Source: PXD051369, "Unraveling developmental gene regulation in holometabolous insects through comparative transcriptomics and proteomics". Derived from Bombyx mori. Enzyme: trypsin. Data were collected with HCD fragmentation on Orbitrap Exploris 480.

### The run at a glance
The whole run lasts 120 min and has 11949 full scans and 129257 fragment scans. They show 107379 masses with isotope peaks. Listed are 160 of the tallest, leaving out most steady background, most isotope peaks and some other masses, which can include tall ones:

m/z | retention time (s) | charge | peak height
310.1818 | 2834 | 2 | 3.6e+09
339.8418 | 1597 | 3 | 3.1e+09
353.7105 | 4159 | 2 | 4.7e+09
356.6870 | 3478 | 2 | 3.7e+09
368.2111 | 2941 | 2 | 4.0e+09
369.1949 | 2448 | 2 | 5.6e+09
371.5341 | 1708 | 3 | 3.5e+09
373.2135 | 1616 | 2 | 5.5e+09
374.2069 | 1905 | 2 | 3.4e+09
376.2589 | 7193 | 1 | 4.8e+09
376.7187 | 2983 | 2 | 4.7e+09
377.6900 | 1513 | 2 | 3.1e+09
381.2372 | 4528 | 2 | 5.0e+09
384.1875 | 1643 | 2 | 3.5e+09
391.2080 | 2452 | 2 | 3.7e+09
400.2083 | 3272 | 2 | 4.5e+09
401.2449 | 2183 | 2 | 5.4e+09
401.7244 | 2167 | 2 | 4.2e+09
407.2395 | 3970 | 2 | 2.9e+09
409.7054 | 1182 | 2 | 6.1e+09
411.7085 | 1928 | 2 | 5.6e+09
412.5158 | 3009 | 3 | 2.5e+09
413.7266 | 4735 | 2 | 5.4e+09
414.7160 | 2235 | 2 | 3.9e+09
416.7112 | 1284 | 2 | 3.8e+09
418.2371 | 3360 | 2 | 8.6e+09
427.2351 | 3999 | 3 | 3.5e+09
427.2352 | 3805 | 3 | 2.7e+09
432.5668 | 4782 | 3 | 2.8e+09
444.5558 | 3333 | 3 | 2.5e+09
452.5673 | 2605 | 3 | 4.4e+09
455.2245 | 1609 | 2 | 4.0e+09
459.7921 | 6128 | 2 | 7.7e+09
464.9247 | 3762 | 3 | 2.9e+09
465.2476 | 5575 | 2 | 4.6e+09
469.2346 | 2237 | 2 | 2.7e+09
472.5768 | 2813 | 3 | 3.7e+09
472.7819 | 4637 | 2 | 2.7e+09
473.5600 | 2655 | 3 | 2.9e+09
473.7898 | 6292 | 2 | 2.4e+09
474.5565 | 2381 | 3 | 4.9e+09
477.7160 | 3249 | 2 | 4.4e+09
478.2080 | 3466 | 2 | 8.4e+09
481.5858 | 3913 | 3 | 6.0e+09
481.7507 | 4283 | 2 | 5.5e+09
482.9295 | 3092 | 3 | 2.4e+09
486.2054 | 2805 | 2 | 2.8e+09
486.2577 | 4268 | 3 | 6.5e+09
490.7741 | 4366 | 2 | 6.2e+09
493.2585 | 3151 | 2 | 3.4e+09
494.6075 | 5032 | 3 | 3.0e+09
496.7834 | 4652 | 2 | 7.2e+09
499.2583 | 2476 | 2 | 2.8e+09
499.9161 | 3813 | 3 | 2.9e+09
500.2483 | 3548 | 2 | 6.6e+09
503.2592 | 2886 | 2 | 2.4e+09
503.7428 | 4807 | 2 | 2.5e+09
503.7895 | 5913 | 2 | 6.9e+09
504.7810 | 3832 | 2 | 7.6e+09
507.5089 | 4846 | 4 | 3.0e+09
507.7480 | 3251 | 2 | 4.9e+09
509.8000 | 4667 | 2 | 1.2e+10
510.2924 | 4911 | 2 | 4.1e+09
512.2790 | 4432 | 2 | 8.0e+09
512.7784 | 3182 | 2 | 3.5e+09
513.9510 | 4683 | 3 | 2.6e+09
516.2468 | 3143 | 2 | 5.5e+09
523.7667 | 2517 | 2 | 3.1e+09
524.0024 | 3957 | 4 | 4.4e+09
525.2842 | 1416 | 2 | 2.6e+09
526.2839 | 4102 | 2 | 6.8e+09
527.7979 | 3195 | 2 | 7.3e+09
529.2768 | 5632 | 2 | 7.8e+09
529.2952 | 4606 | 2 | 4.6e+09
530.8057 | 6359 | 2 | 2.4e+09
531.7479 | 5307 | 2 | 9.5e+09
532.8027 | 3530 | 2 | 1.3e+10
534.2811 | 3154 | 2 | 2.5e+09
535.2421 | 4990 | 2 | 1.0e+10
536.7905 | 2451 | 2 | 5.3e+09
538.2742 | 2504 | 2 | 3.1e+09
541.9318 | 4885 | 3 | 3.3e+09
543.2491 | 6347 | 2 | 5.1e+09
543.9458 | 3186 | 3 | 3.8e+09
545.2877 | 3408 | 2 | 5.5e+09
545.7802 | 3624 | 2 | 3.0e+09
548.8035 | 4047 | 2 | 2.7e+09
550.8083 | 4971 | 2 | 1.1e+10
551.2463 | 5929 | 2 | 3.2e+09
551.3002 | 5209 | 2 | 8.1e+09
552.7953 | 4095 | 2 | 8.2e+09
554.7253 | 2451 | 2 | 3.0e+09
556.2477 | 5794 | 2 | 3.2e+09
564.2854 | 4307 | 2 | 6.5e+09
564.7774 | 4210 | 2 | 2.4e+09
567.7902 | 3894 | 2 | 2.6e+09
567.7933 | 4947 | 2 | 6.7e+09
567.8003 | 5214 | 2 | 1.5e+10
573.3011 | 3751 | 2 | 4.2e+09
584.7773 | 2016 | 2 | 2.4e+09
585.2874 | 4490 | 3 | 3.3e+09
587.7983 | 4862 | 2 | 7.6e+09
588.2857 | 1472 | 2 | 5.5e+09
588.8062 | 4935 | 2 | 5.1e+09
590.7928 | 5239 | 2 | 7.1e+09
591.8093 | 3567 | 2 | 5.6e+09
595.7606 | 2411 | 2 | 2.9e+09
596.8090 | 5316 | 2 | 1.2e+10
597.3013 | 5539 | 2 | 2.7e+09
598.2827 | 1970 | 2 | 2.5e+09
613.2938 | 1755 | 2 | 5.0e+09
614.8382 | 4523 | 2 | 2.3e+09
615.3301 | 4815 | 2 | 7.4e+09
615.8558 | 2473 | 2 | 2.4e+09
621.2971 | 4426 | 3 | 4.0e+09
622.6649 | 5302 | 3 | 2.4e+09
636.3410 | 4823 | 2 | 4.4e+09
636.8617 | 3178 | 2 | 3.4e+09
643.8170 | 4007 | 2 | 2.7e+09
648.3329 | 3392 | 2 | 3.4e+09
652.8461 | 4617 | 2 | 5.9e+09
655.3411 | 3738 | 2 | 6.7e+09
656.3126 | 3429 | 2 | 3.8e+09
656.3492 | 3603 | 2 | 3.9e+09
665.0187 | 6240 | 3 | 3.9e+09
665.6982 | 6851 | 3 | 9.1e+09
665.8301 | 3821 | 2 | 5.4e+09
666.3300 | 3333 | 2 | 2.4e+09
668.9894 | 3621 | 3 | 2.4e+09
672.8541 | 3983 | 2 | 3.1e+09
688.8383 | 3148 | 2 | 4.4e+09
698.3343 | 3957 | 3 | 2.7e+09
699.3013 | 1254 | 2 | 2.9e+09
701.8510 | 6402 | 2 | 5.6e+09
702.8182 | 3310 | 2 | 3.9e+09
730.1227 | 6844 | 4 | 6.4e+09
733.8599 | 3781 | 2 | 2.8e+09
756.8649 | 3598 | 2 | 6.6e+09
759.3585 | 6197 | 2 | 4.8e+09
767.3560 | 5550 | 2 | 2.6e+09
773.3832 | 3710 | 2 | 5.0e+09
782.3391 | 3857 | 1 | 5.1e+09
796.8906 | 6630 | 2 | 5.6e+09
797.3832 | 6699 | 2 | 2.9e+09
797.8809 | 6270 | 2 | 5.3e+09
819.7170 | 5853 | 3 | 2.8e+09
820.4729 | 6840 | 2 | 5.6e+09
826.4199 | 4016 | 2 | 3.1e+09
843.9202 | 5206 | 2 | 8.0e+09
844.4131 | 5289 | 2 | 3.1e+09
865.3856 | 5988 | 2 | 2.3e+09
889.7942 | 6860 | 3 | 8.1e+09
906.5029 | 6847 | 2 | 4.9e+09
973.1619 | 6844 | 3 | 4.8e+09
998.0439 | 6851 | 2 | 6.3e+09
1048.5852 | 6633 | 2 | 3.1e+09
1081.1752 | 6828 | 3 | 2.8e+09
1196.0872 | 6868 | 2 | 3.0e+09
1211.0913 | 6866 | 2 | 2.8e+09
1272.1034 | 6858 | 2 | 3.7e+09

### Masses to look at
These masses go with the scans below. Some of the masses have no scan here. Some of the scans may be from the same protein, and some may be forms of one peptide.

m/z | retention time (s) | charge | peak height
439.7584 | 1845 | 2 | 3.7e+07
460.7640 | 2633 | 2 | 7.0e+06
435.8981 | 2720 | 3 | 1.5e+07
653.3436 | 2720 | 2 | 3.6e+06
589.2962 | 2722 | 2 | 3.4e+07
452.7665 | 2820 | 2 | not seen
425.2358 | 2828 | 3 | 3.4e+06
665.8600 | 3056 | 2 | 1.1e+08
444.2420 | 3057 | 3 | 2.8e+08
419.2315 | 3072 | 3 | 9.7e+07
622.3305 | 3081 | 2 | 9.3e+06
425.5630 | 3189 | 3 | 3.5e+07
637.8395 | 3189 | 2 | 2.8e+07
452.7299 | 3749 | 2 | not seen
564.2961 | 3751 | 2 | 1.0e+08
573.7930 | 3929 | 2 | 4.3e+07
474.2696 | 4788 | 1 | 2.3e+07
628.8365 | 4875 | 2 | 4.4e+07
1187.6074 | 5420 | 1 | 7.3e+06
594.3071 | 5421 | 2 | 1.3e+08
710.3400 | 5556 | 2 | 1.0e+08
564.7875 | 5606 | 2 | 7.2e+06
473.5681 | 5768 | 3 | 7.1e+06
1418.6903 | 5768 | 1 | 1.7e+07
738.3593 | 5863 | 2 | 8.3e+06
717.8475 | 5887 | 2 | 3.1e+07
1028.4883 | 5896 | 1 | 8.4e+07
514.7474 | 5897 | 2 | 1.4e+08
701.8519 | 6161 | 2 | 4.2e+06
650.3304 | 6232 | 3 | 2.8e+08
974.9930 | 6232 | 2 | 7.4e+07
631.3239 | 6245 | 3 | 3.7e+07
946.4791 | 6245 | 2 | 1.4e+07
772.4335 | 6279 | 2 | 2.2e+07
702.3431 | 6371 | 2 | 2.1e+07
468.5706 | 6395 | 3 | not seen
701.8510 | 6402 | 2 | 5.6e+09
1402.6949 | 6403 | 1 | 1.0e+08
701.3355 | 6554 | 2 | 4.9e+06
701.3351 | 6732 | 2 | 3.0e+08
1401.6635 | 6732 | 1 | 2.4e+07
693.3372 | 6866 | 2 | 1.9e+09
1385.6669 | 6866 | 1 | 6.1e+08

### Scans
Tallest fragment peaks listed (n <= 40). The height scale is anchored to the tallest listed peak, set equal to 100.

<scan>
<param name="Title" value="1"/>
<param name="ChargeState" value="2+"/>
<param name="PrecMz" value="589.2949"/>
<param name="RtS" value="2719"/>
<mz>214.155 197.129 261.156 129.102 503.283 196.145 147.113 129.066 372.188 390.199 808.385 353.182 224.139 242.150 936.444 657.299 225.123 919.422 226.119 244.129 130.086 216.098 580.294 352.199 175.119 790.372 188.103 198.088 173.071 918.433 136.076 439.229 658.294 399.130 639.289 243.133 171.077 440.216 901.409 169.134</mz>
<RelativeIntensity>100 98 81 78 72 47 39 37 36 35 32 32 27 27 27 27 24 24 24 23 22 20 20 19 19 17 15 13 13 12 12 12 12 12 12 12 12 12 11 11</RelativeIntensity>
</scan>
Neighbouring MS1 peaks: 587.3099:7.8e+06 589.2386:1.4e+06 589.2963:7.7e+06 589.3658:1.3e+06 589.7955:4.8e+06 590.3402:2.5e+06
Call: QIQSW(diox)IENK (probable, 90%)
Identified fragments: y1-H2O+ (129.102); y1-NH3+ (130.086); y1+ (147.113); int(QS-CO) (188.103); int(QS-H2O) (198.088); a2+ (214.155); int(QS) (216.098); b2-H2O+ (224.139); b2-NH3+ (225.123); b2+ (242.150); int(IE) (243.133); y2-NH3+ (244.129); y2+ (261.156); b3-H2O+ (352.199); b3-NH3+ (353.182); y3-H2O+ (372.188); y3+ (390.199); b4-H2O+ (439.229); b4-NH3+ (440.216); y4+ (503.283); parent-H2O++ (580.294); b5-H2O+ (657.299); y6-H2O+ (790.372); y6+ (808.385); y7-H2O+ (918.433); y7-NH3+ (919.422); y7+ (936.444)

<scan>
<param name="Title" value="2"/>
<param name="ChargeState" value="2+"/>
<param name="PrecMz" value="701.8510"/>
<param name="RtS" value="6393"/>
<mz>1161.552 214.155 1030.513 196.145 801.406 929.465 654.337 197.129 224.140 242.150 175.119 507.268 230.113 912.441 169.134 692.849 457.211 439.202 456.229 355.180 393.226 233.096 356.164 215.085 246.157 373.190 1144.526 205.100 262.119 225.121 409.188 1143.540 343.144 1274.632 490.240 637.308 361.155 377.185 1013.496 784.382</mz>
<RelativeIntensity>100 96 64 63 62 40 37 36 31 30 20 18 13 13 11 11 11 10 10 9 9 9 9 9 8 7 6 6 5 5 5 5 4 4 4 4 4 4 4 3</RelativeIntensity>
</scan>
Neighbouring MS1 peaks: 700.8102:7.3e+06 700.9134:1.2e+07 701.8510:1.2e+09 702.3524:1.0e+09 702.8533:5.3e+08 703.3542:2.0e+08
Call: QIMTQFFNFAR (secure, 99%)
Identified fragments: y1+ (175.119); int(MT-CO) (205.100); a2+ (214.155); int(MT-H2O) (215.085); b2-H2O+ (224.140); b2-NH3+ (225.121); int(TQ) (230.113); int(MT) (233.096); b2+ (242.150); y2+ (246.157); int(FN) (262.119); int(MTQ-H2O) (343.144); b3-H2O+ (355.180); b3-NH3+ (356.164); int(MTQ) (361.155); b3+ (373.190); int(TQF) (377.185); y3+ (393.226); int(FFN) (409.188); b4-H2O+ (456.229); b4-NH3+ (457.211); y4-NH3+ (490.240); y4+ (507.268); y5-NH3+ (637.308); y5+ (654.337); parent-H2O++ (692.849); y6-NH3+ (784.382); y6+ (801.406); y7-NH3+ (912.441); y7+ (929.465); y8+ (1030.513); y9-H2O+ (1143.540); y9-NH3+ (1144.526); y9+ (1161.552); y10+ (1274.632)

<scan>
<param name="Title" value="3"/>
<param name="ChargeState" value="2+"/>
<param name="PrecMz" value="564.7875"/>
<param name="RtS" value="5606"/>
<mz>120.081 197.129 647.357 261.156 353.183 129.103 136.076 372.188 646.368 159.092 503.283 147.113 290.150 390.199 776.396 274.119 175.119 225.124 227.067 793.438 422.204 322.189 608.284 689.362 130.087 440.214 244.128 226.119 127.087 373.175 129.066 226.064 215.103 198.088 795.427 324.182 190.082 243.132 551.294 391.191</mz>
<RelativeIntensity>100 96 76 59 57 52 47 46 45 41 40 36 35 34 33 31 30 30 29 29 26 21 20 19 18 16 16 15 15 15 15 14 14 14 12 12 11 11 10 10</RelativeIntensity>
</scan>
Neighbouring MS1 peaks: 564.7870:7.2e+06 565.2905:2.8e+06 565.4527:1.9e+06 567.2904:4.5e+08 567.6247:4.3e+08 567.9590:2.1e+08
Compared with scan 1, the neutral mass is about 49.01 Da lighter. The peaks in common include that scan's y1+, y2+, y3+ and y4+.
Call: (pyro)-QIQSWIENK (secure, 99%)
Identified fragments: y1-H2O+ (129.103); y1-NH3+ (130.087); y1+ (147.113); imm. W (159.092); a2+ (197.129); b2+ (225.124); int(IE) (243.132); y2-NH3+ (244.128); y2+ (261.156); int(SW) (274.119); b3+ (353.183); y3-H2O+ (372.188); y3-NH3+ (373.175); y3+ (390.199); b4-H2O+ (422.204); b4+ (440.214); y4+ (503.283); b5-H2O+ (608.284); y5+ (689.362); y6+ (776.396)

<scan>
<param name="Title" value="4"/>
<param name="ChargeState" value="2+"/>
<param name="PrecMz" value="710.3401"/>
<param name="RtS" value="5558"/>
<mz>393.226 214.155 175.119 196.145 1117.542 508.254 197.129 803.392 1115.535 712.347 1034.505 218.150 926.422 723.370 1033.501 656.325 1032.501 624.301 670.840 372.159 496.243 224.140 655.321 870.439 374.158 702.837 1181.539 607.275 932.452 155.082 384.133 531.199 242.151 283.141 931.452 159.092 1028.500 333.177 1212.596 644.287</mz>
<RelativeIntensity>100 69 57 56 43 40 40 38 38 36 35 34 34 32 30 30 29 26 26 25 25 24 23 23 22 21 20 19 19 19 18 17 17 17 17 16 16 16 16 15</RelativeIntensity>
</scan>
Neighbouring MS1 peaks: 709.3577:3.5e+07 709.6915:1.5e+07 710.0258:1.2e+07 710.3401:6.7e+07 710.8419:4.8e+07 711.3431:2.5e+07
Relative to scan 2, this peptide measures about 16.98 Da heavier. The peaks in common include that scan's b2+, y1+ and y3+.
Call: QIM(ox)TQFFN(deam)FAR (secure, 99%)
Identified fragments: y1+ (175.119); a2+ (214.155); b2-H2O+ (224.140); b2+ (242.151); b3-NH3+ (372.159); y3+ (393.226); y4+ (508.254); y5+ (655.321)

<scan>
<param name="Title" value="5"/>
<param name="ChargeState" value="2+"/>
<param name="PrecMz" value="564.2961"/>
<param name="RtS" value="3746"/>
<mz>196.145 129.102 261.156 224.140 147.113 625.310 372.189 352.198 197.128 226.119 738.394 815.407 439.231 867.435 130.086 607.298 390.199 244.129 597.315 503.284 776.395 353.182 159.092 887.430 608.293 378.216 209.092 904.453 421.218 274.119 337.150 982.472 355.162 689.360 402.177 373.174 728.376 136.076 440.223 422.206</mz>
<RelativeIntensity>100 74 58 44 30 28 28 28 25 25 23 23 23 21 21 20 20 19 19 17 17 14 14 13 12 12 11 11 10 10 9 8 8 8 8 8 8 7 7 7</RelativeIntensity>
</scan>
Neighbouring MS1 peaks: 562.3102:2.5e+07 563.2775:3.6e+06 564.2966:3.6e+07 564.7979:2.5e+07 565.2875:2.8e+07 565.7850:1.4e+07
Call: none found

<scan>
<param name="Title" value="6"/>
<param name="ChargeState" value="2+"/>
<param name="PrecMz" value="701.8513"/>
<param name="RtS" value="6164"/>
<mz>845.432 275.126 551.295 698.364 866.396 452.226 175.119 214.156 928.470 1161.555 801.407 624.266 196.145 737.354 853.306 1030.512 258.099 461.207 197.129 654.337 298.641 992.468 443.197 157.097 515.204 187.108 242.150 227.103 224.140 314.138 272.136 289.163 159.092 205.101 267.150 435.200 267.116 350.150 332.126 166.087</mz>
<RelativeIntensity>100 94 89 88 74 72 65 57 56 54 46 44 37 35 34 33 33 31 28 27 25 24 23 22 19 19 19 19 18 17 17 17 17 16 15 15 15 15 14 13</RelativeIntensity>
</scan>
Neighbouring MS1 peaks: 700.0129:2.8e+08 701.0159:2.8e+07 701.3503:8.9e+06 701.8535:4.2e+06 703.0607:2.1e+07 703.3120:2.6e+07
The same precursor as scan 2, but 4 min earlier. The peaks in common include that scan's b2+, y1+, y5+, y6+, y8+ and y9+.
Call: QIMTQFFNFAR (secure, 99%)
Identified fragments: y1+ (175.119); a2+ (214.156); b2-H2O+ (224.140); b2+ (242.150); y5+ (654.337); y6+ (801.407); b8-H2O+ (992.468); y8+ (1030.512); y9+ (1161.555)

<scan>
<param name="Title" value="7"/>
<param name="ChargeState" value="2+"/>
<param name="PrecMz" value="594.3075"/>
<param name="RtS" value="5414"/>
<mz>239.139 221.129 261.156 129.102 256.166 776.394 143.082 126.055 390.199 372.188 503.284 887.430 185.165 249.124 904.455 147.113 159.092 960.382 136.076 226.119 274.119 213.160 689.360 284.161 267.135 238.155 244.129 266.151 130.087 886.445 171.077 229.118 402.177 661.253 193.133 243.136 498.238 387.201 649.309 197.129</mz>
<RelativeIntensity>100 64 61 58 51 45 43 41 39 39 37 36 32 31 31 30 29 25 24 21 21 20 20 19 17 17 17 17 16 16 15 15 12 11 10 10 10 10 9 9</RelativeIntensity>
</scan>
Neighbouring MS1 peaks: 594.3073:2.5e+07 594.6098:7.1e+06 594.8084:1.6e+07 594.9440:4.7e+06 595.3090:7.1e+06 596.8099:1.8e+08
Relative to scan 1, this peptide measures about 10.03 Da heavier. Recurring here: that scan's y1+, y2+, y3+ and y4+.
Call: (ac)-QIQSWIENK (probable, 85%); another sequence or form (outside chance, 15%)
Identified fragments: y1-H2O+ (129.102); y1-NH3+ (130.087); a1+ (143.082); y1+ (147.113); imm. W (159.092); b1+ (171.077); int(IE) (243.136); y2-NH3+ (244.129); a2+ (256.166); y2+ (261.156); b2-H2O+ (266.151); b2-NH3+ (267.135); int(SW) (274.119); b2+ (284.161); y3-H2O+ (372.188); int(SWI) (387.201); y3+ (390.199); int(QSW) (402.177); y4+ (503.284); y5+ (689.360); y6+ (776.394); y7-H2O+ (886.445); y7-NH3+ (887.430); y7+ (904.455)

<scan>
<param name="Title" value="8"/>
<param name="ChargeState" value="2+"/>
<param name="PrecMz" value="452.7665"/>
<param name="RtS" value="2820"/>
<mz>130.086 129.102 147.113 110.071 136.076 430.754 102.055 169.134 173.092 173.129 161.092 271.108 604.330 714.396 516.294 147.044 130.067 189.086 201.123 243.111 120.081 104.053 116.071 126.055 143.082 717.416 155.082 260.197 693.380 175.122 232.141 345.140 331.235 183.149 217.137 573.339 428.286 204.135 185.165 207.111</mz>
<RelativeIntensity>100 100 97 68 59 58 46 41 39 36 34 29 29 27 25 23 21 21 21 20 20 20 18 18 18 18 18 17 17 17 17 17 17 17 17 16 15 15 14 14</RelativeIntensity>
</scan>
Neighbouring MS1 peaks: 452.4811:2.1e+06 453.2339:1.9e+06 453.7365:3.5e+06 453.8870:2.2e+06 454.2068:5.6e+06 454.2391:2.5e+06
Call: no reliable match

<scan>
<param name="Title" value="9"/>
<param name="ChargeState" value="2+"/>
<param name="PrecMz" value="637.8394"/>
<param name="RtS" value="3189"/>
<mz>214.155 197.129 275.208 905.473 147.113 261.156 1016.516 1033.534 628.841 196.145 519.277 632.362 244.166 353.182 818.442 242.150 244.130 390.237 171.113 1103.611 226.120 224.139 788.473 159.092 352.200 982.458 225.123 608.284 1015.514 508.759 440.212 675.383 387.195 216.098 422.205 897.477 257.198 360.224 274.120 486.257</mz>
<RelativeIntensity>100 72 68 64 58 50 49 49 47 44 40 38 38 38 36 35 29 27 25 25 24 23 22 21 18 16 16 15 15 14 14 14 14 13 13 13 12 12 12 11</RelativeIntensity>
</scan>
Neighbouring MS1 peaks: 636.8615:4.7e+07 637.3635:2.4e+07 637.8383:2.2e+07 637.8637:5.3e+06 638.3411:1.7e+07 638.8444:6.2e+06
Against scan 1, this peptide measures about 97.09 Da heavier. Shared peaks include that scan's b2+ and y1+. Shifted by that mass: that scan's y6+ to 905.473 (y7+ here), y7+ to 1033.534 (y8+ here).
Call: QIQSWIEN(deam)KK (secure, 99%)
Identified fragments: y1+ (147.113); imm. W (159.092); a2+ (214.155); int(QS) (216.098); b2-H2O+ (224.139); b2-NH3+ (225.123); b2+ (242.150); int(N(deam)K) (244.130); y2-H2O+ (257.198); int(SW) (274.120); y2+ (275.208); b3-H2O+ (352.200); b3-NH3+ (353.182); y3+ (390.237); b4-NH3+ (440.212); int(IEN(deam)K) (486.257); y8-NH3++ (508.759); y4+ (519.277); parent-H2O++ (628.841); y5+ (632.362); y6+ (818.442); y7+ (905.473); b8-H2O+ (982.458); y8-H2O+ (1015.514); y8+ (1033.534)

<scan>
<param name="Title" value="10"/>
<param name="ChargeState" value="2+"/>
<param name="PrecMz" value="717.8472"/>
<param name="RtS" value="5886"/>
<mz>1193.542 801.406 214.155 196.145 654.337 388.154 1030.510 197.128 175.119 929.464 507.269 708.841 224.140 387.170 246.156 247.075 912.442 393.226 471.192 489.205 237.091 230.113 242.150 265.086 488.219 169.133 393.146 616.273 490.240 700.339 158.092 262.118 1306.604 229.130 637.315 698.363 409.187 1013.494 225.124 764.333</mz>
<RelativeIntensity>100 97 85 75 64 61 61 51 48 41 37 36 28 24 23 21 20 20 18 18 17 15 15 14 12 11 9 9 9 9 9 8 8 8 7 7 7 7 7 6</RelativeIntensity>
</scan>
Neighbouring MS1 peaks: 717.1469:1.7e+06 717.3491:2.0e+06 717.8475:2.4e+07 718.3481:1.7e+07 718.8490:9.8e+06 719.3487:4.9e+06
Compared with scan 6, this peptide measures about 31.99 Da heavier. Recurring here: that scan's b2+, y1+, y5+, y6+ and y8+. Shifted by that mass: that scan's y9+ to 1193.542.
Call: QIM(diox)TQFFNFAR (probable, 90%)
Identified fragments: y1-NH3+ (158.092); y1+ (175.119); a2+ (214.155); b2-H2O+ (224.140); b2-NH3+ (225.124); y2-NH3+ (229.130); int(TQ) (230.113); int(M(diox)T-CO) (237.091); b2+ (242.150); y2+ (246.156); int(M(diox)T-H2O) (247.075); int(FN) (262.118); int(M(diox)T) (265.086); b3-H2O+ (387.170); b3-NH3+ (388.154); int(M(diox)TQ) (393.146); y3+ (393.226); int(FFN) (409.187); b4-H2O+ (488.219); b4-NH3+ (489.205); y4-NH3+ (490.240); y4+ (507.269); b5-H2O+ (616.273); y5-NH3+ (637.315); y5+ (654.337); parent-H2O++ (708.841); b6-NH3+ (764.333); y6+ (801.406); y7-NH3+ (912.442); y7+ (929.464); y8-NH3+ (1013.494); y8+ (1030.510); y9+ (1193.542)

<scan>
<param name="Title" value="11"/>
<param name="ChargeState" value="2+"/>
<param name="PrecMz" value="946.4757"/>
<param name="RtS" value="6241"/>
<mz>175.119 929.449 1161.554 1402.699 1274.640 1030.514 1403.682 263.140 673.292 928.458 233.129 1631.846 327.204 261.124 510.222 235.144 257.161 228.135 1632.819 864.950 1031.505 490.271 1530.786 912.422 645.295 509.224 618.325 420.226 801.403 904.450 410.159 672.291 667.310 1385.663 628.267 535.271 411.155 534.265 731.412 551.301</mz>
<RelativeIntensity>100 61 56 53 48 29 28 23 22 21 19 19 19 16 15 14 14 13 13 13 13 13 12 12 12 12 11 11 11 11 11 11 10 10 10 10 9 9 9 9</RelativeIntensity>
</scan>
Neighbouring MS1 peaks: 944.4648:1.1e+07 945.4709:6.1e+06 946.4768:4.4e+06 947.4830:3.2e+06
Relative to scan 6, the neutral mass is about 489.25 Da heavier. The peaks in common include scan 6's y1+, y6+, y8+ and y9+. Shifted by that mass: scan 6's b2+ to 731.412 (b6+ here).
Call: YPTKQIMTQFFNFAR (probable, 90%)
Identified fragments: y1+ (175.119); a2+ (233.129); int(KQ) (257.161); b2+ (261.124); int(PTK) (327.204); b4+ (490.271); b5+ (618.325); b6+ (731.412); y6+ (801.403); y14++ (864.950); y8+ (1030.514); y9+ (1161.554); y10+ (1274.640); y11-NH3+ (1385.663); y11+ (1402.699); y12+ (1530.786); y13+ (1631.846)

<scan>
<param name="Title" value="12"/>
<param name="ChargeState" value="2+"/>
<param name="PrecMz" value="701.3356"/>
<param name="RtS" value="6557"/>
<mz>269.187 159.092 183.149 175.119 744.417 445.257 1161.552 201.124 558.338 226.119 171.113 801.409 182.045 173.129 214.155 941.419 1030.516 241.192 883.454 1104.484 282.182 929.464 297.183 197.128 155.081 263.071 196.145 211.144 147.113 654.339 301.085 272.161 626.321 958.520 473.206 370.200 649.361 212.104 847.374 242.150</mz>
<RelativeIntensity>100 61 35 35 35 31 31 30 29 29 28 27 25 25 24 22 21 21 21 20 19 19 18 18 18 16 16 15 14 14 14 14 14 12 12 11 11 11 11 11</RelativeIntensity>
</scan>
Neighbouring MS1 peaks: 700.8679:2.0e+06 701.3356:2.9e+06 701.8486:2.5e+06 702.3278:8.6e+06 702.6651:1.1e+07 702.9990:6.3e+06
Against scan 2, this peptide measures about 1.03 Da lighter. Shared peaks include that scan's y1+, y5+, y6+, y7+ and y8+.
Call: (pyro)-QIM(ox)TQFFNFAR (secure, 99%)
Identified fragments: y1+ (175.119); a2+ (197.128); b4+ (473.206); y5+ (654.339); y6+ (801.409); y7+ (929.464); y8+ (1030.516)

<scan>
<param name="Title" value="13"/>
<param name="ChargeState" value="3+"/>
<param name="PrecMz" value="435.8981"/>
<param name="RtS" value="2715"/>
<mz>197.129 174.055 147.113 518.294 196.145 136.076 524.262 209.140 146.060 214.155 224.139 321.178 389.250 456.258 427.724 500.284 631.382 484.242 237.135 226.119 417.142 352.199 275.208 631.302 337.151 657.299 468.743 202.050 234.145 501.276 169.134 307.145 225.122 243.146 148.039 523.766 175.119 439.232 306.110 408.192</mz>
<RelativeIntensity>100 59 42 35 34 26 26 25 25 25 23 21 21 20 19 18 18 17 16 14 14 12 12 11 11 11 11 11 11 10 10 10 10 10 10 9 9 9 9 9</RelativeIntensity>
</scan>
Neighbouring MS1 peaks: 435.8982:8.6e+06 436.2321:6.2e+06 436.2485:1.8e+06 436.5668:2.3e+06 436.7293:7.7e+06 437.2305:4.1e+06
Against scan 1, this peptide measures about 128.10 Da heavier. The peaks in common include that scan's y1+. Shifted by that mass: scan 1's y2+ to 389.250 (y3+ here), y3+ to 518.294 (y4+ here), y4+ to 631.382 (y5+ here).
Call: QIQSW(diox)IENKK (probable, 90%)
Identified fragments: y1+ (147.113); a2+ (214.155); b2-H2O+ (224.139); b2-NH3+ (225.122); y2+ (275.208); b3-H2O+ (352.199); y3+ (389.250); b4-H2O+ (439.232); y7++ (468.743); y4-H2O+ (500.284); y4+ (518.294); y8-H2O++ (523.766); y8-NH3++ (524.262); y5+ (631.382); b5-H2O+ (657.299)

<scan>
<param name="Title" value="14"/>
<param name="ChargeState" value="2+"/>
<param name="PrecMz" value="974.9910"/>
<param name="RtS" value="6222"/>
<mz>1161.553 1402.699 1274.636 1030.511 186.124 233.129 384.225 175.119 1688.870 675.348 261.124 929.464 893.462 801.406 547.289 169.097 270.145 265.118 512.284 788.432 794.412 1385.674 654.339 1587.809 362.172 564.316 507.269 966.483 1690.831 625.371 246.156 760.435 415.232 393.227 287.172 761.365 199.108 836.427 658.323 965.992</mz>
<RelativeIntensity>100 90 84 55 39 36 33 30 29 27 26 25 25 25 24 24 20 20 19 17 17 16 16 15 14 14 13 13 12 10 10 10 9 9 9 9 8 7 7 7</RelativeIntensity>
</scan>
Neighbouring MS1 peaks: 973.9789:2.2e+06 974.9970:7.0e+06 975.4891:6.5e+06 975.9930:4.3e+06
Against scan 11, the neutral mass is about 57.03 Da heavier. The peaks in common include that scan's b2+, y1+, y6+, y8+, y9+, y10+ and y11+. Moved by the same mass: that scan's b4+ to 547.289, b5+ to 675.348, b6+ to 788.432, y12+ to 1587.809, y13+ to 1688.870.
Call: YPTK(cam)QIMTQFFNFAR (probable, 90%)
Identified fragments: y1+ (175.119); int(PT) (199.108); a2+ (233.129); y2+ (246.156); b2+ (261.124); int(TK(cam)) (287.172); b3+ (362.172); int(PTK(cam)) (384.225); y3+ (393.227); int(TK(cam)Q) (415.232); y4+ (507.269); int(PTK(cam)Q) (512.284); b4+ (547.289); int(PTK(cam)QI) (625.371); y5+ (654.339); b5-NH3+ (658.323); b5+ (675.348); a6+ (760.435); b6+ (788.432); y12++ (794.412); y6+ (801.406); y13-NH3++ (836.427); y14++ (893.462); y7+ (929.464); parent-H2O++ (965.992); parent-NH3++ (966.483); y8+ (1030.511); y9+ (1161.553); y10+ (1274.636); y11-NH3+ (1385.674); y11+ (1402.699); y12+ (1587.809); y13+ (1688.870)

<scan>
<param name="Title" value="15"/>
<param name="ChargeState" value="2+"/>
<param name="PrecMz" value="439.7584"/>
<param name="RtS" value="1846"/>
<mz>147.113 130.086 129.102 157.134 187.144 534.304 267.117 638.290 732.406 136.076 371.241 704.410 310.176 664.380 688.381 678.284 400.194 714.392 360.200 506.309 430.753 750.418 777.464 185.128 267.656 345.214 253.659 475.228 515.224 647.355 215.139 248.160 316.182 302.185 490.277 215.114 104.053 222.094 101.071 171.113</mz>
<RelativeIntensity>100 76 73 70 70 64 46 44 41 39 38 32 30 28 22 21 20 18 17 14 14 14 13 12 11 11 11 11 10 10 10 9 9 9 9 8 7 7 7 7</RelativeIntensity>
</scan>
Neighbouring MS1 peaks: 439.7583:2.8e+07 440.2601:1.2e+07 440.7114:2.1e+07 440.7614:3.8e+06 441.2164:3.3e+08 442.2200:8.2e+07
Call: TLRYPTK (secure, 99%)
Identified fragments: y1-H2O+ (129.102); y1-NH3+ (130.086); imm. Y (136.076); y1+ (147.113); a2+ (187.144); b2+ (215.139); y2+ (248.160); b4++ (267.656); b5++ (316.182); y3+ (345.214); b3+ (371.241); parent-H2O++ (430.753); a4+ (506.309); b4+ (534.304); y5-NH3+ (647.355); y5+ (664.380); a6+ (704.410); b6-H2O+ (714.392); b6+ (732.406); y6+ (777.464)

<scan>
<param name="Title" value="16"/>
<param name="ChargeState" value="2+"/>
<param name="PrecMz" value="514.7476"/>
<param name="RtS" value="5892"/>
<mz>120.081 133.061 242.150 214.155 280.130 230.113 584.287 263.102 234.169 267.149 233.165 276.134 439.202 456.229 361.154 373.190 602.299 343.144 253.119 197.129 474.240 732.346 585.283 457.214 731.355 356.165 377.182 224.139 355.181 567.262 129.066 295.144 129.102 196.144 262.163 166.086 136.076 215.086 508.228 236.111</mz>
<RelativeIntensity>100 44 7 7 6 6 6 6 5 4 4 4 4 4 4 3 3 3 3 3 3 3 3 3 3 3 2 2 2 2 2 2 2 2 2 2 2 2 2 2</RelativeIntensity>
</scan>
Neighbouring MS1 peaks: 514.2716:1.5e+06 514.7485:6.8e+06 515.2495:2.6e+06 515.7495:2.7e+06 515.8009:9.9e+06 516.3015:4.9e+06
Against scan 2, the neutral mass is about 374.21 Da lighter. Recurring here: that scan's b2+ and b3+. Moved by the same mass: that scan's y4+ to 133.061 (y1+ here), y5+ to 280.130 (y2+ here).
Call: QIMTQFFN (secure, 99%)
Identified fragments: imm. F (120.081); y1+ (133.061); a2+ (214.155); b2-H2O+ (224.139); int(TQ) (230.113); b2+ (242.150); y2-NH3+ (263.102); int(FF-CO) (267.149); int(QF) (276.134); y2+ (280.130); int(FF) (295.144); int(MTQ-H2O) (343.144); b3-H2O+ (355.181); b3-NH3+ (356.165); int(MTQ) (361.154); b3+ (373.190); int(TQF) (377.182); b4-H2O+ (456.229); b4-NH3+ (457.214); b4+ (474.240); int(MTQF) (508.228); b5-H2O+ (584.287); b5+ (602.299); b6-H2O+ (731.355); b6-NH3+ (732.346)

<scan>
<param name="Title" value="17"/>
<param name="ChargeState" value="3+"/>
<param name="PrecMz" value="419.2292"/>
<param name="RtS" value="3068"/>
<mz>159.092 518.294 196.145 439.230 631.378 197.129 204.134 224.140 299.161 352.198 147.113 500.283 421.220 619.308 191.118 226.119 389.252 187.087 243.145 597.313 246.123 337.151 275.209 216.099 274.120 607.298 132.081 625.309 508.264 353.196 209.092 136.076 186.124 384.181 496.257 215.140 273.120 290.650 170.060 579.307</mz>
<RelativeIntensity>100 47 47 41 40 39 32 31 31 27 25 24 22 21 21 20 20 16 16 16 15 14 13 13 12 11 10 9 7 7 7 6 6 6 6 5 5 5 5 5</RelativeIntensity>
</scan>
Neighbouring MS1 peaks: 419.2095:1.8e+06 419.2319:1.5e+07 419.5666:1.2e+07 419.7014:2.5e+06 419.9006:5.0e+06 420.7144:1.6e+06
Against scan 13, this peptide measures about 50.01 Da lighter. The peaks in common include that scan's y1+, y2+, y3+, y4+ and y5+.
Call: QIQS(-h2o)WIENKK (probable, 85%); another sequence or form (outside chance, 15%)
Identified fragments: y1+ (147.113); imm. W (159.092); b2-H2O+ (224.140); int(NK) (243.145); y2+ (275.209); b3-H2O+ (352.198); y3+ (389.252); b4-H2O+ (421.220); b4+ (439.230); y4-H2O+ (500.283); y4+ (518.294); a5+ (597.313); b5-H2O+ (607.298); b5+ (625.309); y5+ (631.378)

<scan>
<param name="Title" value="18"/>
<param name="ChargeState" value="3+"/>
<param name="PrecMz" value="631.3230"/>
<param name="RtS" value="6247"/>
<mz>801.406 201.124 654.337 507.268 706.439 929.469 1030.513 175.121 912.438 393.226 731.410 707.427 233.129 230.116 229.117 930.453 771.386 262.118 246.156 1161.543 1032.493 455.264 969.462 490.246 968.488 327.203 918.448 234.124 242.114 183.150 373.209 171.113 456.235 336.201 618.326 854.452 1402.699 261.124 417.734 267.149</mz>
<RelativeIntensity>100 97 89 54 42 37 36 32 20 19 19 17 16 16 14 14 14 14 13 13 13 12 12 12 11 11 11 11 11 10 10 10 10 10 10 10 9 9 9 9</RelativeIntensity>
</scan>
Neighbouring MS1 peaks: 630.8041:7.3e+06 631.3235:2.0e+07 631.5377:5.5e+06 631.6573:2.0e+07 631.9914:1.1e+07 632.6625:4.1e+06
Same neutral mass as scan 11, in a different charge state and at about the same time. Recurring here: that scan's b2+, b5+, b6+, y1+, y6+, y8+, y9+ and y11+.
Call: YPTKQIMTQFFNFAR (secure, 99%)
Identified fragments: y1+ (175.121); int(TQ) (230.116); a2+ (233.129); int(FN-CO) (234.124); y2+ (246.156); b2+ (261.124); int(FN) (262.118); int(PTK) (327.203); y3+ (393.226); int(PTKQ) (455.264); y4-NH3+ (490.246); y4+ (507.268); b5+ (618.326); y5+ (654.337); b6+ (731.410); y6+ (801.406); y7-NH3+ (912.438); y7+ (929.469); y8+ (1030.513); y9+ (1161.543); y11+ (1402.699)

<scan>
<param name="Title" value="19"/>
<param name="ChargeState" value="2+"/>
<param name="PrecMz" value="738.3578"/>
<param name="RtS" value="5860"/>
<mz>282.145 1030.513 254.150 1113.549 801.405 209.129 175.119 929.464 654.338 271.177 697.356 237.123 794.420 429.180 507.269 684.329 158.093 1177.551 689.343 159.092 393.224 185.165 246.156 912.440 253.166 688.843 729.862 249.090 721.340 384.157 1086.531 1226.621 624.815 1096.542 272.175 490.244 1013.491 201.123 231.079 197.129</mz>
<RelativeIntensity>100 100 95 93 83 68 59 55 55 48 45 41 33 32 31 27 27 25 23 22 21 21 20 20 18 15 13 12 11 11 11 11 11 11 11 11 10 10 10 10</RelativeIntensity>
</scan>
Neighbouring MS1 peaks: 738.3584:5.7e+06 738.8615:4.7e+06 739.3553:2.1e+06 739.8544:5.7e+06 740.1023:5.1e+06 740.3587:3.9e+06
Call: (cam)-QIM(ox)TQFFNFAR (uncertain, 40%); another sequence or form (uncertain, 60%)
Identified fragments: a1+ (158.093); y1+ (175.119); int(M(ox)T-H2O) (231.079); y2+ (246.156); int(M(ox)T) (249.090); a2+ (271.177); b2-NH3+ (282.145); y3+ (393.224); b3-NH3+ (429.180); y4-NH3+ (490.244); y4+ (507.269); y5+ (654.338); y6+ (801.405); y7-NH3+ (912.440); y7+ (929.464); y8-NH3+ (1013.491); y8+ (1030.513); y9-CH4SO+ (1113.549); y9+ (1177.551)

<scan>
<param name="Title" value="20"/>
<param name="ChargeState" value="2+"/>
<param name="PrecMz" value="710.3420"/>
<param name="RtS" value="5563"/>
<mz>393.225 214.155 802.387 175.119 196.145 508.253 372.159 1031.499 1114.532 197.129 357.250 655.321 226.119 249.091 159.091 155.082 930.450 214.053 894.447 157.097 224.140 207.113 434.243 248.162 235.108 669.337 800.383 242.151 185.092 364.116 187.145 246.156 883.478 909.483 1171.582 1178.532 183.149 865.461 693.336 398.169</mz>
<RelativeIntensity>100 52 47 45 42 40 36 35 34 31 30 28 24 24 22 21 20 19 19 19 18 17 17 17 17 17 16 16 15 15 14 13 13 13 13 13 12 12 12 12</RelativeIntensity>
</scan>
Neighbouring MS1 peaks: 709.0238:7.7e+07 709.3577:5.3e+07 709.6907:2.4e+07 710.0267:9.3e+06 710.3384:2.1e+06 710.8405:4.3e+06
The same precursor as scan 4 and at about the same time. Recurring here: that scan's b2+, y1+, y3+, y4+ and y5+.
Call: QIM(ox)TQFFN(deam)FAR (secure, 99%)
Identified fragments: y1+ (175.119); a2+ (214.155); b2-H2O+ (224.140); b2+ (242.151); y2+ (246.156); int(M(ox)T) (249.091); b3-NH3+ (372.159); y3+ (393.225); y4+ (508.253); y5+ (655.321); y6+ (802.387); y7+ (930.450); y8+ (1031.499); y9-CH4SO+ (1114.532); y9+ (1178.532)

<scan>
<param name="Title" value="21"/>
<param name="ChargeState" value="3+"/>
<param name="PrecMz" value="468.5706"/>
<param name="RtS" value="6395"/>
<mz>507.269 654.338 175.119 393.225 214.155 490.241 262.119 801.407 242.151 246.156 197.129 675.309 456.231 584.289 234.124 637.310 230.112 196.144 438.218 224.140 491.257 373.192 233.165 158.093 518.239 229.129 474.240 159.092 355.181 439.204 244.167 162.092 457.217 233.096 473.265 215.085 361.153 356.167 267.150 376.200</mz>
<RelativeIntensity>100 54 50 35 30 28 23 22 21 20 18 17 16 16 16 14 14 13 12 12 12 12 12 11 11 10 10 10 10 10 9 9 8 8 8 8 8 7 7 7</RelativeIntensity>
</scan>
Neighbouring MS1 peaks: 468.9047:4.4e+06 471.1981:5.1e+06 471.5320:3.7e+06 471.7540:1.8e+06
Call: QIMTQFFNFAR picked at isotope +1 (secure, 99%)
Identified fragments: y1-NH3+ (158.093); y1+ (175.119); a2+ (214.155); int(MT-H2O) (215.085); b2-H2O+ (224.140); y2-NH3+ (229.129); int(TQ) (230.112); int(MT) (233.096); int(FN-CO) (234.124); b2+ (242.151); y2+ (246.156); int(FN) (262.119); b3-H2O+ (355.181); b3-NH3+ (356.167); int(MTQ) (361.153); b3+ (373.192); y3-NH3+ (376.200); y3+ (393.225); b4-H2O+ (456.231); b4-NH3+ (457.217); b4+ (474.240); y4-NH3+ (490.241); y4+ (507.269); b5-H2O+ (584.289); y5-NH3+ (637.310); y5+ (654.338); y6+ (801.407)

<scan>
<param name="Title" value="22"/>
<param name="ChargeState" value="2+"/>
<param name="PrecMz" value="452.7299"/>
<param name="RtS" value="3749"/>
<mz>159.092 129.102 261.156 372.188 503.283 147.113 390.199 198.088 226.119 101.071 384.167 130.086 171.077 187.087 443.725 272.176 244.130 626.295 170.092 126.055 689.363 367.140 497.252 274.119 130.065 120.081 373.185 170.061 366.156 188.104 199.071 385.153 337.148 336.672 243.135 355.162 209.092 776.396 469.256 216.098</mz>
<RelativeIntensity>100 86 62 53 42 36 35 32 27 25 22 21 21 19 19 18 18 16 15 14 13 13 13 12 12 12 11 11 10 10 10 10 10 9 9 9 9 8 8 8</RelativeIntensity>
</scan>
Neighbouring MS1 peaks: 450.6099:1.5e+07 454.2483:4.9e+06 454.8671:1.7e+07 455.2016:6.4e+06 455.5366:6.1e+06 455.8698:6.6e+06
Compared with scan 3, this peptide measures about 224.12 Da lighter. Shared peaks include scan 3's y1+, y2+, y3+, y4+, y5+ and y6+. Moved by the same mass: scan 3's b4+ to 216.098 (b2+ here).
Call: QSWIENK (secure, 99%)
Identified fragments: a1+ (101.071); y1-H2O+ (129.102); y1-NH3+ (130.086); y1+ (147.113); imm. W (159.092); a2+ (188.104); b2-H2O+ (198.088); b2-NH3+ (199.071); b2+ (216.098); int(IE) (243.135); y2-NH3+ (244.130); y2+ (261.156); int(SW) (274.119); y5-NH3++ (336.672); y3-H2O+ (372.188); b3-H2O+ (384.167); b3-NH3+ (385.153); y3+ (390.199); parent-H2O++ (443.725); b4-H2O+ (497.252); y4+ (503.283); b5-H2O+ (626.295); y5+ (689.363); y6+ (776.396)

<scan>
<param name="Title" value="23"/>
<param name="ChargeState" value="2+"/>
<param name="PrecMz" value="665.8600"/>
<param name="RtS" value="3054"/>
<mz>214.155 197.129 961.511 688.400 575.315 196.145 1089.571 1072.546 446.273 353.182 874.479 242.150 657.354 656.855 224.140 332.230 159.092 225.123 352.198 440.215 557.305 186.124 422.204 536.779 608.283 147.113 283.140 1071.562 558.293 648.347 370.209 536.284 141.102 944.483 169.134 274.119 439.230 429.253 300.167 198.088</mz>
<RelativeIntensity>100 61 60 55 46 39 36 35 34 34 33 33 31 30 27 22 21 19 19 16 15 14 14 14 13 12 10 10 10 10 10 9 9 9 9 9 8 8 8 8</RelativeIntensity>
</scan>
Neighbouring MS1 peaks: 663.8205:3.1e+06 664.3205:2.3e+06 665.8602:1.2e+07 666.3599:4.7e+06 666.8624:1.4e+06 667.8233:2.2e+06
Against scan 9, the neutral mass is about 56.04 Da heavier. Shared peaks include scan 9's b2+ and y1+. Moved by the same mass: scan 9's y3+ to 446.273, y4+ to 575.315, y5+ to 688.400, y6+ to 874.479, y7+ to 961.511.
Call: QIQSWIENK(cam)K (probable, 85%); another sequence or form (outside chance, 15%)
Identified fragments: y1+ (147.113); imm. W (159.092); a2+ (214.155); b2-H2O+ (224.140); b2-NH3+ (225.123); b2+ (242.150); int(SW) (274.119); int(NK(cam)) (300.167); y2+ (332.230); b3-H2O+ (352.198); b3-NH3+ (353.182); b3+ (370.209); b4-H2O+ (439.230); b4-NH3+ (440.215); y3+ (446.273); y8-H2O++ (536.284); y8-NH3++ (536.779); y4-H2O+ (557.305); y4-NH3+ (558.293); y4+ (575.315); parent-H2O++ (656.855); parent-H2O++ isotope (657.354); y5+ (688.400); y6+ (874.479); y7-NH3+ (944.483); y7+ (961.511); y8-H2O+ (1071.562); y8-NH3+ (1072.546); y8+ (1089.571)

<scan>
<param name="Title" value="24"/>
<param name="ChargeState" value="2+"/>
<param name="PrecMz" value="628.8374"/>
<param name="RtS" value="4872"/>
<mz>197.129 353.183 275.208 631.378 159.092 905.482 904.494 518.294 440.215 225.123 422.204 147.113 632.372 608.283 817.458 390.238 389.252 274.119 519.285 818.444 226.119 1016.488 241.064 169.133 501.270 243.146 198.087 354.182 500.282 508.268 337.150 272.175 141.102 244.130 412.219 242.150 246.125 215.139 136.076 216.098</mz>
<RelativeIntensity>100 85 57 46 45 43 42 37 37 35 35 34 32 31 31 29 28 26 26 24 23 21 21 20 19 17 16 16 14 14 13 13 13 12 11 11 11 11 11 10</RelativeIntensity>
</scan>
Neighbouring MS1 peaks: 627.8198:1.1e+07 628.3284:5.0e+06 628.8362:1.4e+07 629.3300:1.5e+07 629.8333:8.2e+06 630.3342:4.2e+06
Against scan 3, this peptide measures about 128.10 Da heavier. Shared peaks include scan 3's b2+, b3+, b4+ and y1+. Shifted by that mass: scan 3's y2+ to 389.252 (y3+ here), y3+ to 518.294 (y4+ here), y4+ to 631.378 (y5+ here), y5+ to 817.458 (y6+ here), y6+ to 904.494 (y7+ here).
Call: (pyro)-QIQSWIENKK (secure, 99%)
Identified fragments: y1+ (147.113); imm. W (159.092); a2+ (197.129); int(QS-H2O) (198.087); int(QS) (216.098); b2+ (225.123); int(IQ) (242.150); int(NK) (243.146); int(SW-CO) (246.125); int(SW) (274.119); y2+ (275.208); b3+ (353.183); y3+ (389.252); a4+ (412.219); b4-H2O+ (422.204); b4+ (440.215); y4-H2O+ (500.282); y4-NH3+ (501.270); y8-NH3++ (508.268); y4+ (518.294); b5-H2O+ (608.283); y5+ (631.378); y6+ (817.458); y7+ (904.494)

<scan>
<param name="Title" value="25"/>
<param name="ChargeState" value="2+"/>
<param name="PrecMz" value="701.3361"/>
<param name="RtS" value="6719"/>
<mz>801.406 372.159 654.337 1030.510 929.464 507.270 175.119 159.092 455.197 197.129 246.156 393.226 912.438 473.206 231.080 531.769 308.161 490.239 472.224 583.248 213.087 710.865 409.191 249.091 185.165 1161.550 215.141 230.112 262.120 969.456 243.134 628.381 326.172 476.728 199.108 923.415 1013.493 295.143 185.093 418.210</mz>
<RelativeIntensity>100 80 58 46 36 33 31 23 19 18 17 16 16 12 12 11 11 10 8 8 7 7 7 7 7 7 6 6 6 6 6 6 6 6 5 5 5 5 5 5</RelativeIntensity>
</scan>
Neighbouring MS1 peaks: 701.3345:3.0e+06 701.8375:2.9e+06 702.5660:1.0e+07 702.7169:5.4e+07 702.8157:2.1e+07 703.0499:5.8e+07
The same precursor as scan 12, but 3 min later. Recurring here: scan 12's b4+, y1+, y5+, y6+, y7+ and y8+.
Call: (pyro)-QIM(ox)TQFFNFAR (secure, 99%)
Identified fragments: y1+ (175.119); a2+ (197.129); int(TQ) (230.112); int(M(ox)T-H2O) (231.080); y2+ (246.156); int(M(ox)T) (249.091); int(FN) (262.120); int(FF) (295.143); b3-CH4SO+ (308.161); b3+ (372.159); y3+ (393.226); int(FFN) (409.191); b4-H2O+ (455.197); b4+ (473.206); y4-NH3+ (490.239); y4+ (507.270); y5+ (654.337); y6+ (801.406); y7-NH3+ (912.438); y7+ (929.464); y8-NH3+ (1013.493); y8+ (1030.510)

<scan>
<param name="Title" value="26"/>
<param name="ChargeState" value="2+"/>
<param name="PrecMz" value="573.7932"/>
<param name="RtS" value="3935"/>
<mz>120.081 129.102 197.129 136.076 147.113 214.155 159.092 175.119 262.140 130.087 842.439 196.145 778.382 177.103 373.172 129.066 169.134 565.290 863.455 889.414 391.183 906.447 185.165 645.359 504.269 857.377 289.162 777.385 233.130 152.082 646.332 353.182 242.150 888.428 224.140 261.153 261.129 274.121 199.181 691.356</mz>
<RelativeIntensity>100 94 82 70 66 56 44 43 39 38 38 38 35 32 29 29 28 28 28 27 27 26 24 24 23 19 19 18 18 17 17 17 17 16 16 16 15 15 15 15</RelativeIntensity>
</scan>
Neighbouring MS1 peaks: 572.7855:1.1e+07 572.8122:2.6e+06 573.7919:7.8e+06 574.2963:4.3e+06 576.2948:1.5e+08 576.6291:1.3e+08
Relative to scan 9, this peptide measures about 128.09 Da lighter. Recurring here: that scan's b2+ and y1+. Shifted by that mass: that scan's y3+ to 262.140 (y2+ here), y4+ to 391.183 (y3+ here), y5+ to 504.269 (y4+ here), y7+ to 777.385 (y6+ here).
Call: QIQSWIEN(deam)K (secure, 99%)
Identified fragments: y1-H2O+ (129.102); y1-NH3+ (130.087); y1+ (147.113); imm. W (159.092); a2+ (214.155); b2-H2O+ (224.140); b2+ (242.150); y2+ (262.140); b3-NH3+ (353.182); y3-H2O+ (373.172); y3+ (391.183); y4+ (504.269); y6+ (777.385)

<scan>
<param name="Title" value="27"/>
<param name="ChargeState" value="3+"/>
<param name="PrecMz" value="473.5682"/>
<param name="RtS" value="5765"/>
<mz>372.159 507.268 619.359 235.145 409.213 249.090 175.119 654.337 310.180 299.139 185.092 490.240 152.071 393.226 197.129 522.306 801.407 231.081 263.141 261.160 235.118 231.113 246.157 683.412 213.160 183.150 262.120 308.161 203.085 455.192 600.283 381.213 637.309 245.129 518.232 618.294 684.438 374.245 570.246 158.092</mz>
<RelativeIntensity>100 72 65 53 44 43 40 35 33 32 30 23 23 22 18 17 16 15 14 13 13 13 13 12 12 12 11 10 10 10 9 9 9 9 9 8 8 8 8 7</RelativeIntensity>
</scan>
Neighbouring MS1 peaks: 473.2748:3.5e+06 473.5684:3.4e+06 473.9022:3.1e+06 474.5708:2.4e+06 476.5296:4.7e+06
Compared with scan 4, this peptide measures about 0.98 Da lighter. Shared peaks include scan 4's y1+ and y3+. Moved by the same mass: scan 4's y4+ to 507.268, y5+ to 654.337.
Call: QIM(ox)TQFFNFAR (secure, 99%)
Identified fragments: y1-NH3+ (158.092); y1+ (175.119); y2+ (246.157); b3-NH3+ (372.159); y3+ (393.226); y4+ (507.268); b5-H2O+ (600.283); b5+ (618.294); y5-NH3+ (637.309); y5+ (654.337); y6+ (801.407)

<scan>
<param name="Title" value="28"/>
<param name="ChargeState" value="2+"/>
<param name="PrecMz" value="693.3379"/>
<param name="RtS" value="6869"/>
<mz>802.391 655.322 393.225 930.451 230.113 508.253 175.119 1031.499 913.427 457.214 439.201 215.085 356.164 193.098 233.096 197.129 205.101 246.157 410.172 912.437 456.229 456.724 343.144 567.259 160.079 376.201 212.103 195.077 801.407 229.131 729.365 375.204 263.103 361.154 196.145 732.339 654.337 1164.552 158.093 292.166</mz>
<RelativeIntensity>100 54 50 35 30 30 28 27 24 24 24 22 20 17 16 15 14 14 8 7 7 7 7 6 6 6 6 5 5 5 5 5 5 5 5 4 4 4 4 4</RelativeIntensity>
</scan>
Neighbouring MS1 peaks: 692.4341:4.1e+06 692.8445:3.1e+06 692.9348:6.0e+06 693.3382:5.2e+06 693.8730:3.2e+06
Compared with scan 12, the neutral mass is about 16.00 Da lighter. Recurring here: scan 12's y1+, y5+ and y6+. Moved by the same mass: scan 12's b4+ to 457.214.
Call: (pyro)-QIMTQFFNFAR (secure, 99%)
Identified fragments: y1-NH3+ (158.093); y1+ (175.119); a2+ (197.129); y2-NH3+ (229.131); y2+ (246.157); int(MTQ-H2O) (343.144); b3+ (356.164); int(MTQ) (361.154); y3-NH3+ (376.201); y3+ (393.225); b4-H2O+ (439.201); y7-NH3++ (456.724); b4+ (457.214); b5-H2O+ (567.259); y5+ (654.337); b6+ (732.339); y6+ (801.407); y7-NH3+ (912.437)

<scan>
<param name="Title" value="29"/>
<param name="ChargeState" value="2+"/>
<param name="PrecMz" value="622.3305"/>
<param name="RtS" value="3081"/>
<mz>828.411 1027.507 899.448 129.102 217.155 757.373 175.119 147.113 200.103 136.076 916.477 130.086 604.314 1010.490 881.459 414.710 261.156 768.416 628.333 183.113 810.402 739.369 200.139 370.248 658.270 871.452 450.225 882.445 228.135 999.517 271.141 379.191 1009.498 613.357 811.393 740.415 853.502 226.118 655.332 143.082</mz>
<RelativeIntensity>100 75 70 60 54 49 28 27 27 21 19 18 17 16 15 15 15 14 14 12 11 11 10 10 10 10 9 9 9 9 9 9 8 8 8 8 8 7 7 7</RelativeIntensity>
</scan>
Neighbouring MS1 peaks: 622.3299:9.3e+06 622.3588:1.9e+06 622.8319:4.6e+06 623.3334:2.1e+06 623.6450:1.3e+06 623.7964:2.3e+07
Call: KIQEEEAAQVV (secure, 99%)
Identified fragments: int(AA) (143.082); int(AQ) (200.103); int(QV-CO) (200.139); y2+ (217.155); int(QV) (228.135); int(AAQ) (271.141); b3+ (370.248); b6++ (379.191); b7++ (414.710); b8++ (450.225); b5+ (628.333); b6-H2O+ (739.369); b6+ (757.373); b7-H2O+ (810.402); b7+ (828.411); a8+ (871.452); b8+ (899.448); a9+ (999.517); b9-H2O+ (1009.498); b9-NH3+ (1010.490); b9+ (1027.507)

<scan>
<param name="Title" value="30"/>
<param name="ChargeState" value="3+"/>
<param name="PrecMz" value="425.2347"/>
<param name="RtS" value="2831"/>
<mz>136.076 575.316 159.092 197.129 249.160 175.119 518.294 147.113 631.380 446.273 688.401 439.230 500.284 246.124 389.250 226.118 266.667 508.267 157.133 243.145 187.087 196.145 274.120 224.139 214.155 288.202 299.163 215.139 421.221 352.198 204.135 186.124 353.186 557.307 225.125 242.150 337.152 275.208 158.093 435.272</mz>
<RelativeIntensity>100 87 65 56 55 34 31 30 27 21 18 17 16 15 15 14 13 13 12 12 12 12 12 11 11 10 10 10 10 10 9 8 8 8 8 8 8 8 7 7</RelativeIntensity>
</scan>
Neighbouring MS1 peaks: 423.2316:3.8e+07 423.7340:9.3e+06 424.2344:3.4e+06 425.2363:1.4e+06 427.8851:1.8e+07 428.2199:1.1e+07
Relative to scan 23, the neutral mass is about 57.02 Da lighter. The peaks in common include scan 23's b2+ and y1+. Shifted by that mass: that scan's y2+ to 275.208, y3+ to 389.250, y4+ to 518.294, y5+ to 631.380.
Call: QIQSWIENKK (secure, 99%)
Identified fragments: y1+ (147.113); imm. W (159.092); a2+ (214.155); b2-H2O+ (224.139); b2-NH3+ (225.125); b2+ (242.150); y2+ (275.208); b3-H2O+ (352.198); b3-NH3+ (353.186); y3+ (389.250); b4-H2O+ (439.230); y4-H2O+ (500.284); y8-NH3++ (508.267); y4+ (518.294); y5+ (631.380)

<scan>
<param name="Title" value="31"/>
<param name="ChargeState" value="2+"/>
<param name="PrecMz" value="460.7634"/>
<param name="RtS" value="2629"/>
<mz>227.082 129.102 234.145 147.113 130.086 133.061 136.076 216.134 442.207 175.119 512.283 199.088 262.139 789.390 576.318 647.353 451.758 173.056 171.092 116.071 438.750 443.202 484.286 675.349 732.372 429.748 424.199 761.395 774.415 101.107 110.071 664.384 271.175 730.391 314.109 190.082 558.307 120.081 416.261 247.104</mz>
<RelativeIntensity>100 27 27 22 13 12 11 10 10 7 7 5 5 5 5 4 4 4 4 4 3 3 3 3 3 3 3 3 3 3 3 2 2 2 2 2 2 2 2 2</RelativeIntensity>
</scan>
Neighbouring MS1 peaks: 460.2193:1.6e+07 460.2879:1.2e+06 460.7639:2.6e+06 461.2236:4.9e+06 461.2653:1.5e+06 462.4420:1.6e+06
Relative to scan 15, this peptide measures about 42.01 Da heavier. Recurring here: scan 15's y1+ and y5+. Shifted by that mass: scan 15's b4+ to 576.318, b6+ to 774.415.
Call: (ac)-TLRYPTK (favoured, 80%); another sequence or form (outside chance, 20%)
Identified fragments: imm. K (101.107); a1+ (116.071); y1-H2O+ (129.102); y1-NH3+ (130.086); imm. Y (136.076); y1+ (147.113); parent-H2O++ (451.758); b4-H2O+ (558.307); b4+ (576.318); y5-NH3+ (647.353); y5+ (664.384); b6+ (774.415)

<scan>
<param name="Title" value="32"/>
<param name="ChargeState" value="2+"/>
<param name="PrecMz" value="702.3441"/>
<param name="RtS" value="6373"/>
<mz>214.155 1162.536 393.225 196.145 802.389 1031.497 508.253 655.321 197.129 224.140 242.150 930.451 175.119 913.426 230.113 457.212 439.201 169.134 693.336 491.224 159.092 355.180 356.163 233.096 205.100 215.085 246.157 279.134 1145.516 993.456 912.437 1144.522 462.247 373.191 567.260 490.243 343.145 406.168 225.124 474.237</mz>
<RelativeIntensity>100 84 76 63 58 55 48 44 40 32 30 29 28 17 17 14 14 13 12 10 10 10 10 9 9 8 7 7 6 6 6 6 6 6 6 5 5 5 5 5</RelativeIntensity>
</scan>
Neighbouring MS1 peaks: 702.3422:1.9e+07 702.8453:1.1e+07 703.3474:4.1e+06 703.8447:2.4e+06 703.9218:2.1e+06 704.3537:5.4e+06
Compared with scan 6, the neutral mass is about 0.99 Da heavier. Recurring here: that scan's b2+ and y1+. Moved by the same mass: scan 6's y5+ to 655.321, y6+ to 802.389, y8+ to 1031.497, y9+ to 1162.536.
Call: QIMTQFFN(deam)FAR (secure, 99%)
Identified fragments: y1+ (175.119); int(MT-CO) (205.100); a2+ (214.155); int(MT-H2O) (215.085); b2-H2O+ (224.140); b2-NH3+ (225.124); int(TQ) (230.113); int(MT) (233.096); b2+ (242.150); y2+ (246.157); b3-H2O+ (355.180); b3-NH3+ (356.163); b3+ (373.191); y3+ (393.225); b4-NH3+ (457.212); b4+ (474.237); y4-H2O+ (490.243); y4-NH3+ (491.224); y4+ (508.253); y5+ (655.321); parent-H2O++ (693.336); y6+ (802.389); y7-NH3+ (913.426); y7+ (930.451); b8-H2O+ (993.456); y8+ (1031.497); y9-H2O+ (1144.522); y9-NH3+ (1145.516); y9+ (1162.536)

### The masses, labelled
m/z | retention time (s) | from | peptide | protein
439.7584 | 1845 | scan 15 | TLRYPTK | VG
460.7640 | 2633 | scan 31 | (ac)-TLRYPTK (uncertain) | VG, if the peptide is right
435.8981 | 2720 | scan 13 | QIQSW(diox)IENKK | VG
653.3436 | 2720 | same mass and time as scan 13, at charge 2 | QIQSW(diox)IENKK | VG
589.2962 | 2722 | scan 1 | QIQSW(diox)IENK | VG
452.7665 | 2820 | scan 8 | unassigned | -
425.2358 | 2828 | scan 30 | QIQSWIENKK | VG
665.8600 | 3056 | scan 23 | QIQSWIENK(cam)K | VG
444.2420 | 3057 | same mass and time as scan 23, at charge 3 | QIQSWIENK(cam)K | VG
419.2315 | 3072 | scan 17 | QIQS(-h2o)WIENKK | VG
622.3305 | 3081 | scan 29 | KIQEEEAAQVV | VG
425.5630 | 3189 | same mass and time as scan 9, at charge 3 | QIQSWIEN(deam)KK | VG
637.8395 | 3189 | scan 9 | QIQSWIEN(deam)KK | VG
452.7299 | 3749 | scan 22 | QSWIENK | VG
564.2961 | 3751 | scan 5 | unassigned | -
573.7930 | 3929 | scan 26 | QIQSWIEN(deam)K | VG
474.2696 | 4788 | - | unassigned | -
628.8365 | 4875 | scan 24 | (pyro)-QIQSWIENKK | VG
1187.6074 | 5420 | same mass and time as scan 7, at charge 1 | (ac)-QIQSWIENK | VG
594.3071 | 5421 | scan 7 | (ac)-QIQSWIENK | VG
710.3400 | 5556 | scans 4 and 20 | QIM(ox)TQFFN(deam)FAR | VG
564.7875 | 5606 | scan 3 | (pyro)-QIQSWIENK | VG
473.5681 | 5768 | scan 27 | QIM(ox)TQFFNFAR | VG
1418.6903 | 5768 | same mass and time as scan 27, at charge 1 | QIM(ox)TQFFNFAR | VG
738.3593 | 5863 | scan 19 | (cam)-QIM(ox)TQFFNFAR (only a guess) | VG, if the peptide is right
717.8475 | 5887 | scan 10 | QIM(diox)TQFFNFAR | VG
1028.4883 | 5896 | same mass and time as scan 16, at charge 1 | QIMTQFFN | VG
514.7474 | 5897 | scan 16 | QIMTQFFN | VG
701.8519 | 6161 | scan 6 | QIMTQFFNFAR | VG
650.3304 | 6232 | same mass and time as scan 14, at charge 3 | YPTK(cam)QIMTQFFNFAR | VG
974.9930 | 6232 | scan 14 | YPTK(cam)QIMTQFFNFAR | VG
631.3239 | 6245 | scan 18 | YPTKQIMTQFFNFAR | VG
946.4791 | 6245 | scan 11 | YPTKQIMTQFFNFAR | VG
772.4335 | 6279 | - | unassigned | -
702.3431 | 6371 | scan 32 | QIMTQFFN(deam)FAR | VG
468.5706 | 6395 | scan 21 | QIMTQFFNFAR picked at isotope +1 | VG
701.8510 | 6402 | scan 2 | QIMTQFFNFAR | VG
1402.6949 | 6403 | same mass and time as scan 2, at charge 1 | QIMTQFFNFAR | VG
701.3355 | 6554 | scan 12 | (pyro)-QIM(ox)TQFFNFAR | VG
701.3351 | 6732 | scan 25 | (pyro)-QIM(ox)TQFFNFAR | VG
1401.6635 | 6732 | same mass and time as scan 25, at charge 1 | (pyro)-QIM(ox)TQFFNFAR | VG
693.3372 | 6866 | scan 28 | (pyro)-QIMTQFFNFAR | VG
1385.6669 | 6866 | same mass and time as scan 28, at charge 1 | (pyro)-QIMTQFFNFAR | VG

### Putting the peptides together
- Scans 1, 2, 3, 4, 6, 7, 9, 10, 11, 12, 13, 14, 15, 16, 17, 18, 20, 21, 22, 23, 24, 25, 26, 27, 28, 29, 30 and 32: 8 peptides of Vitellogenin (VG, Q27309). These scans cover residues 516-535 and 541-558 of its 1782 residues. Scans 19 and 31 may belong here too.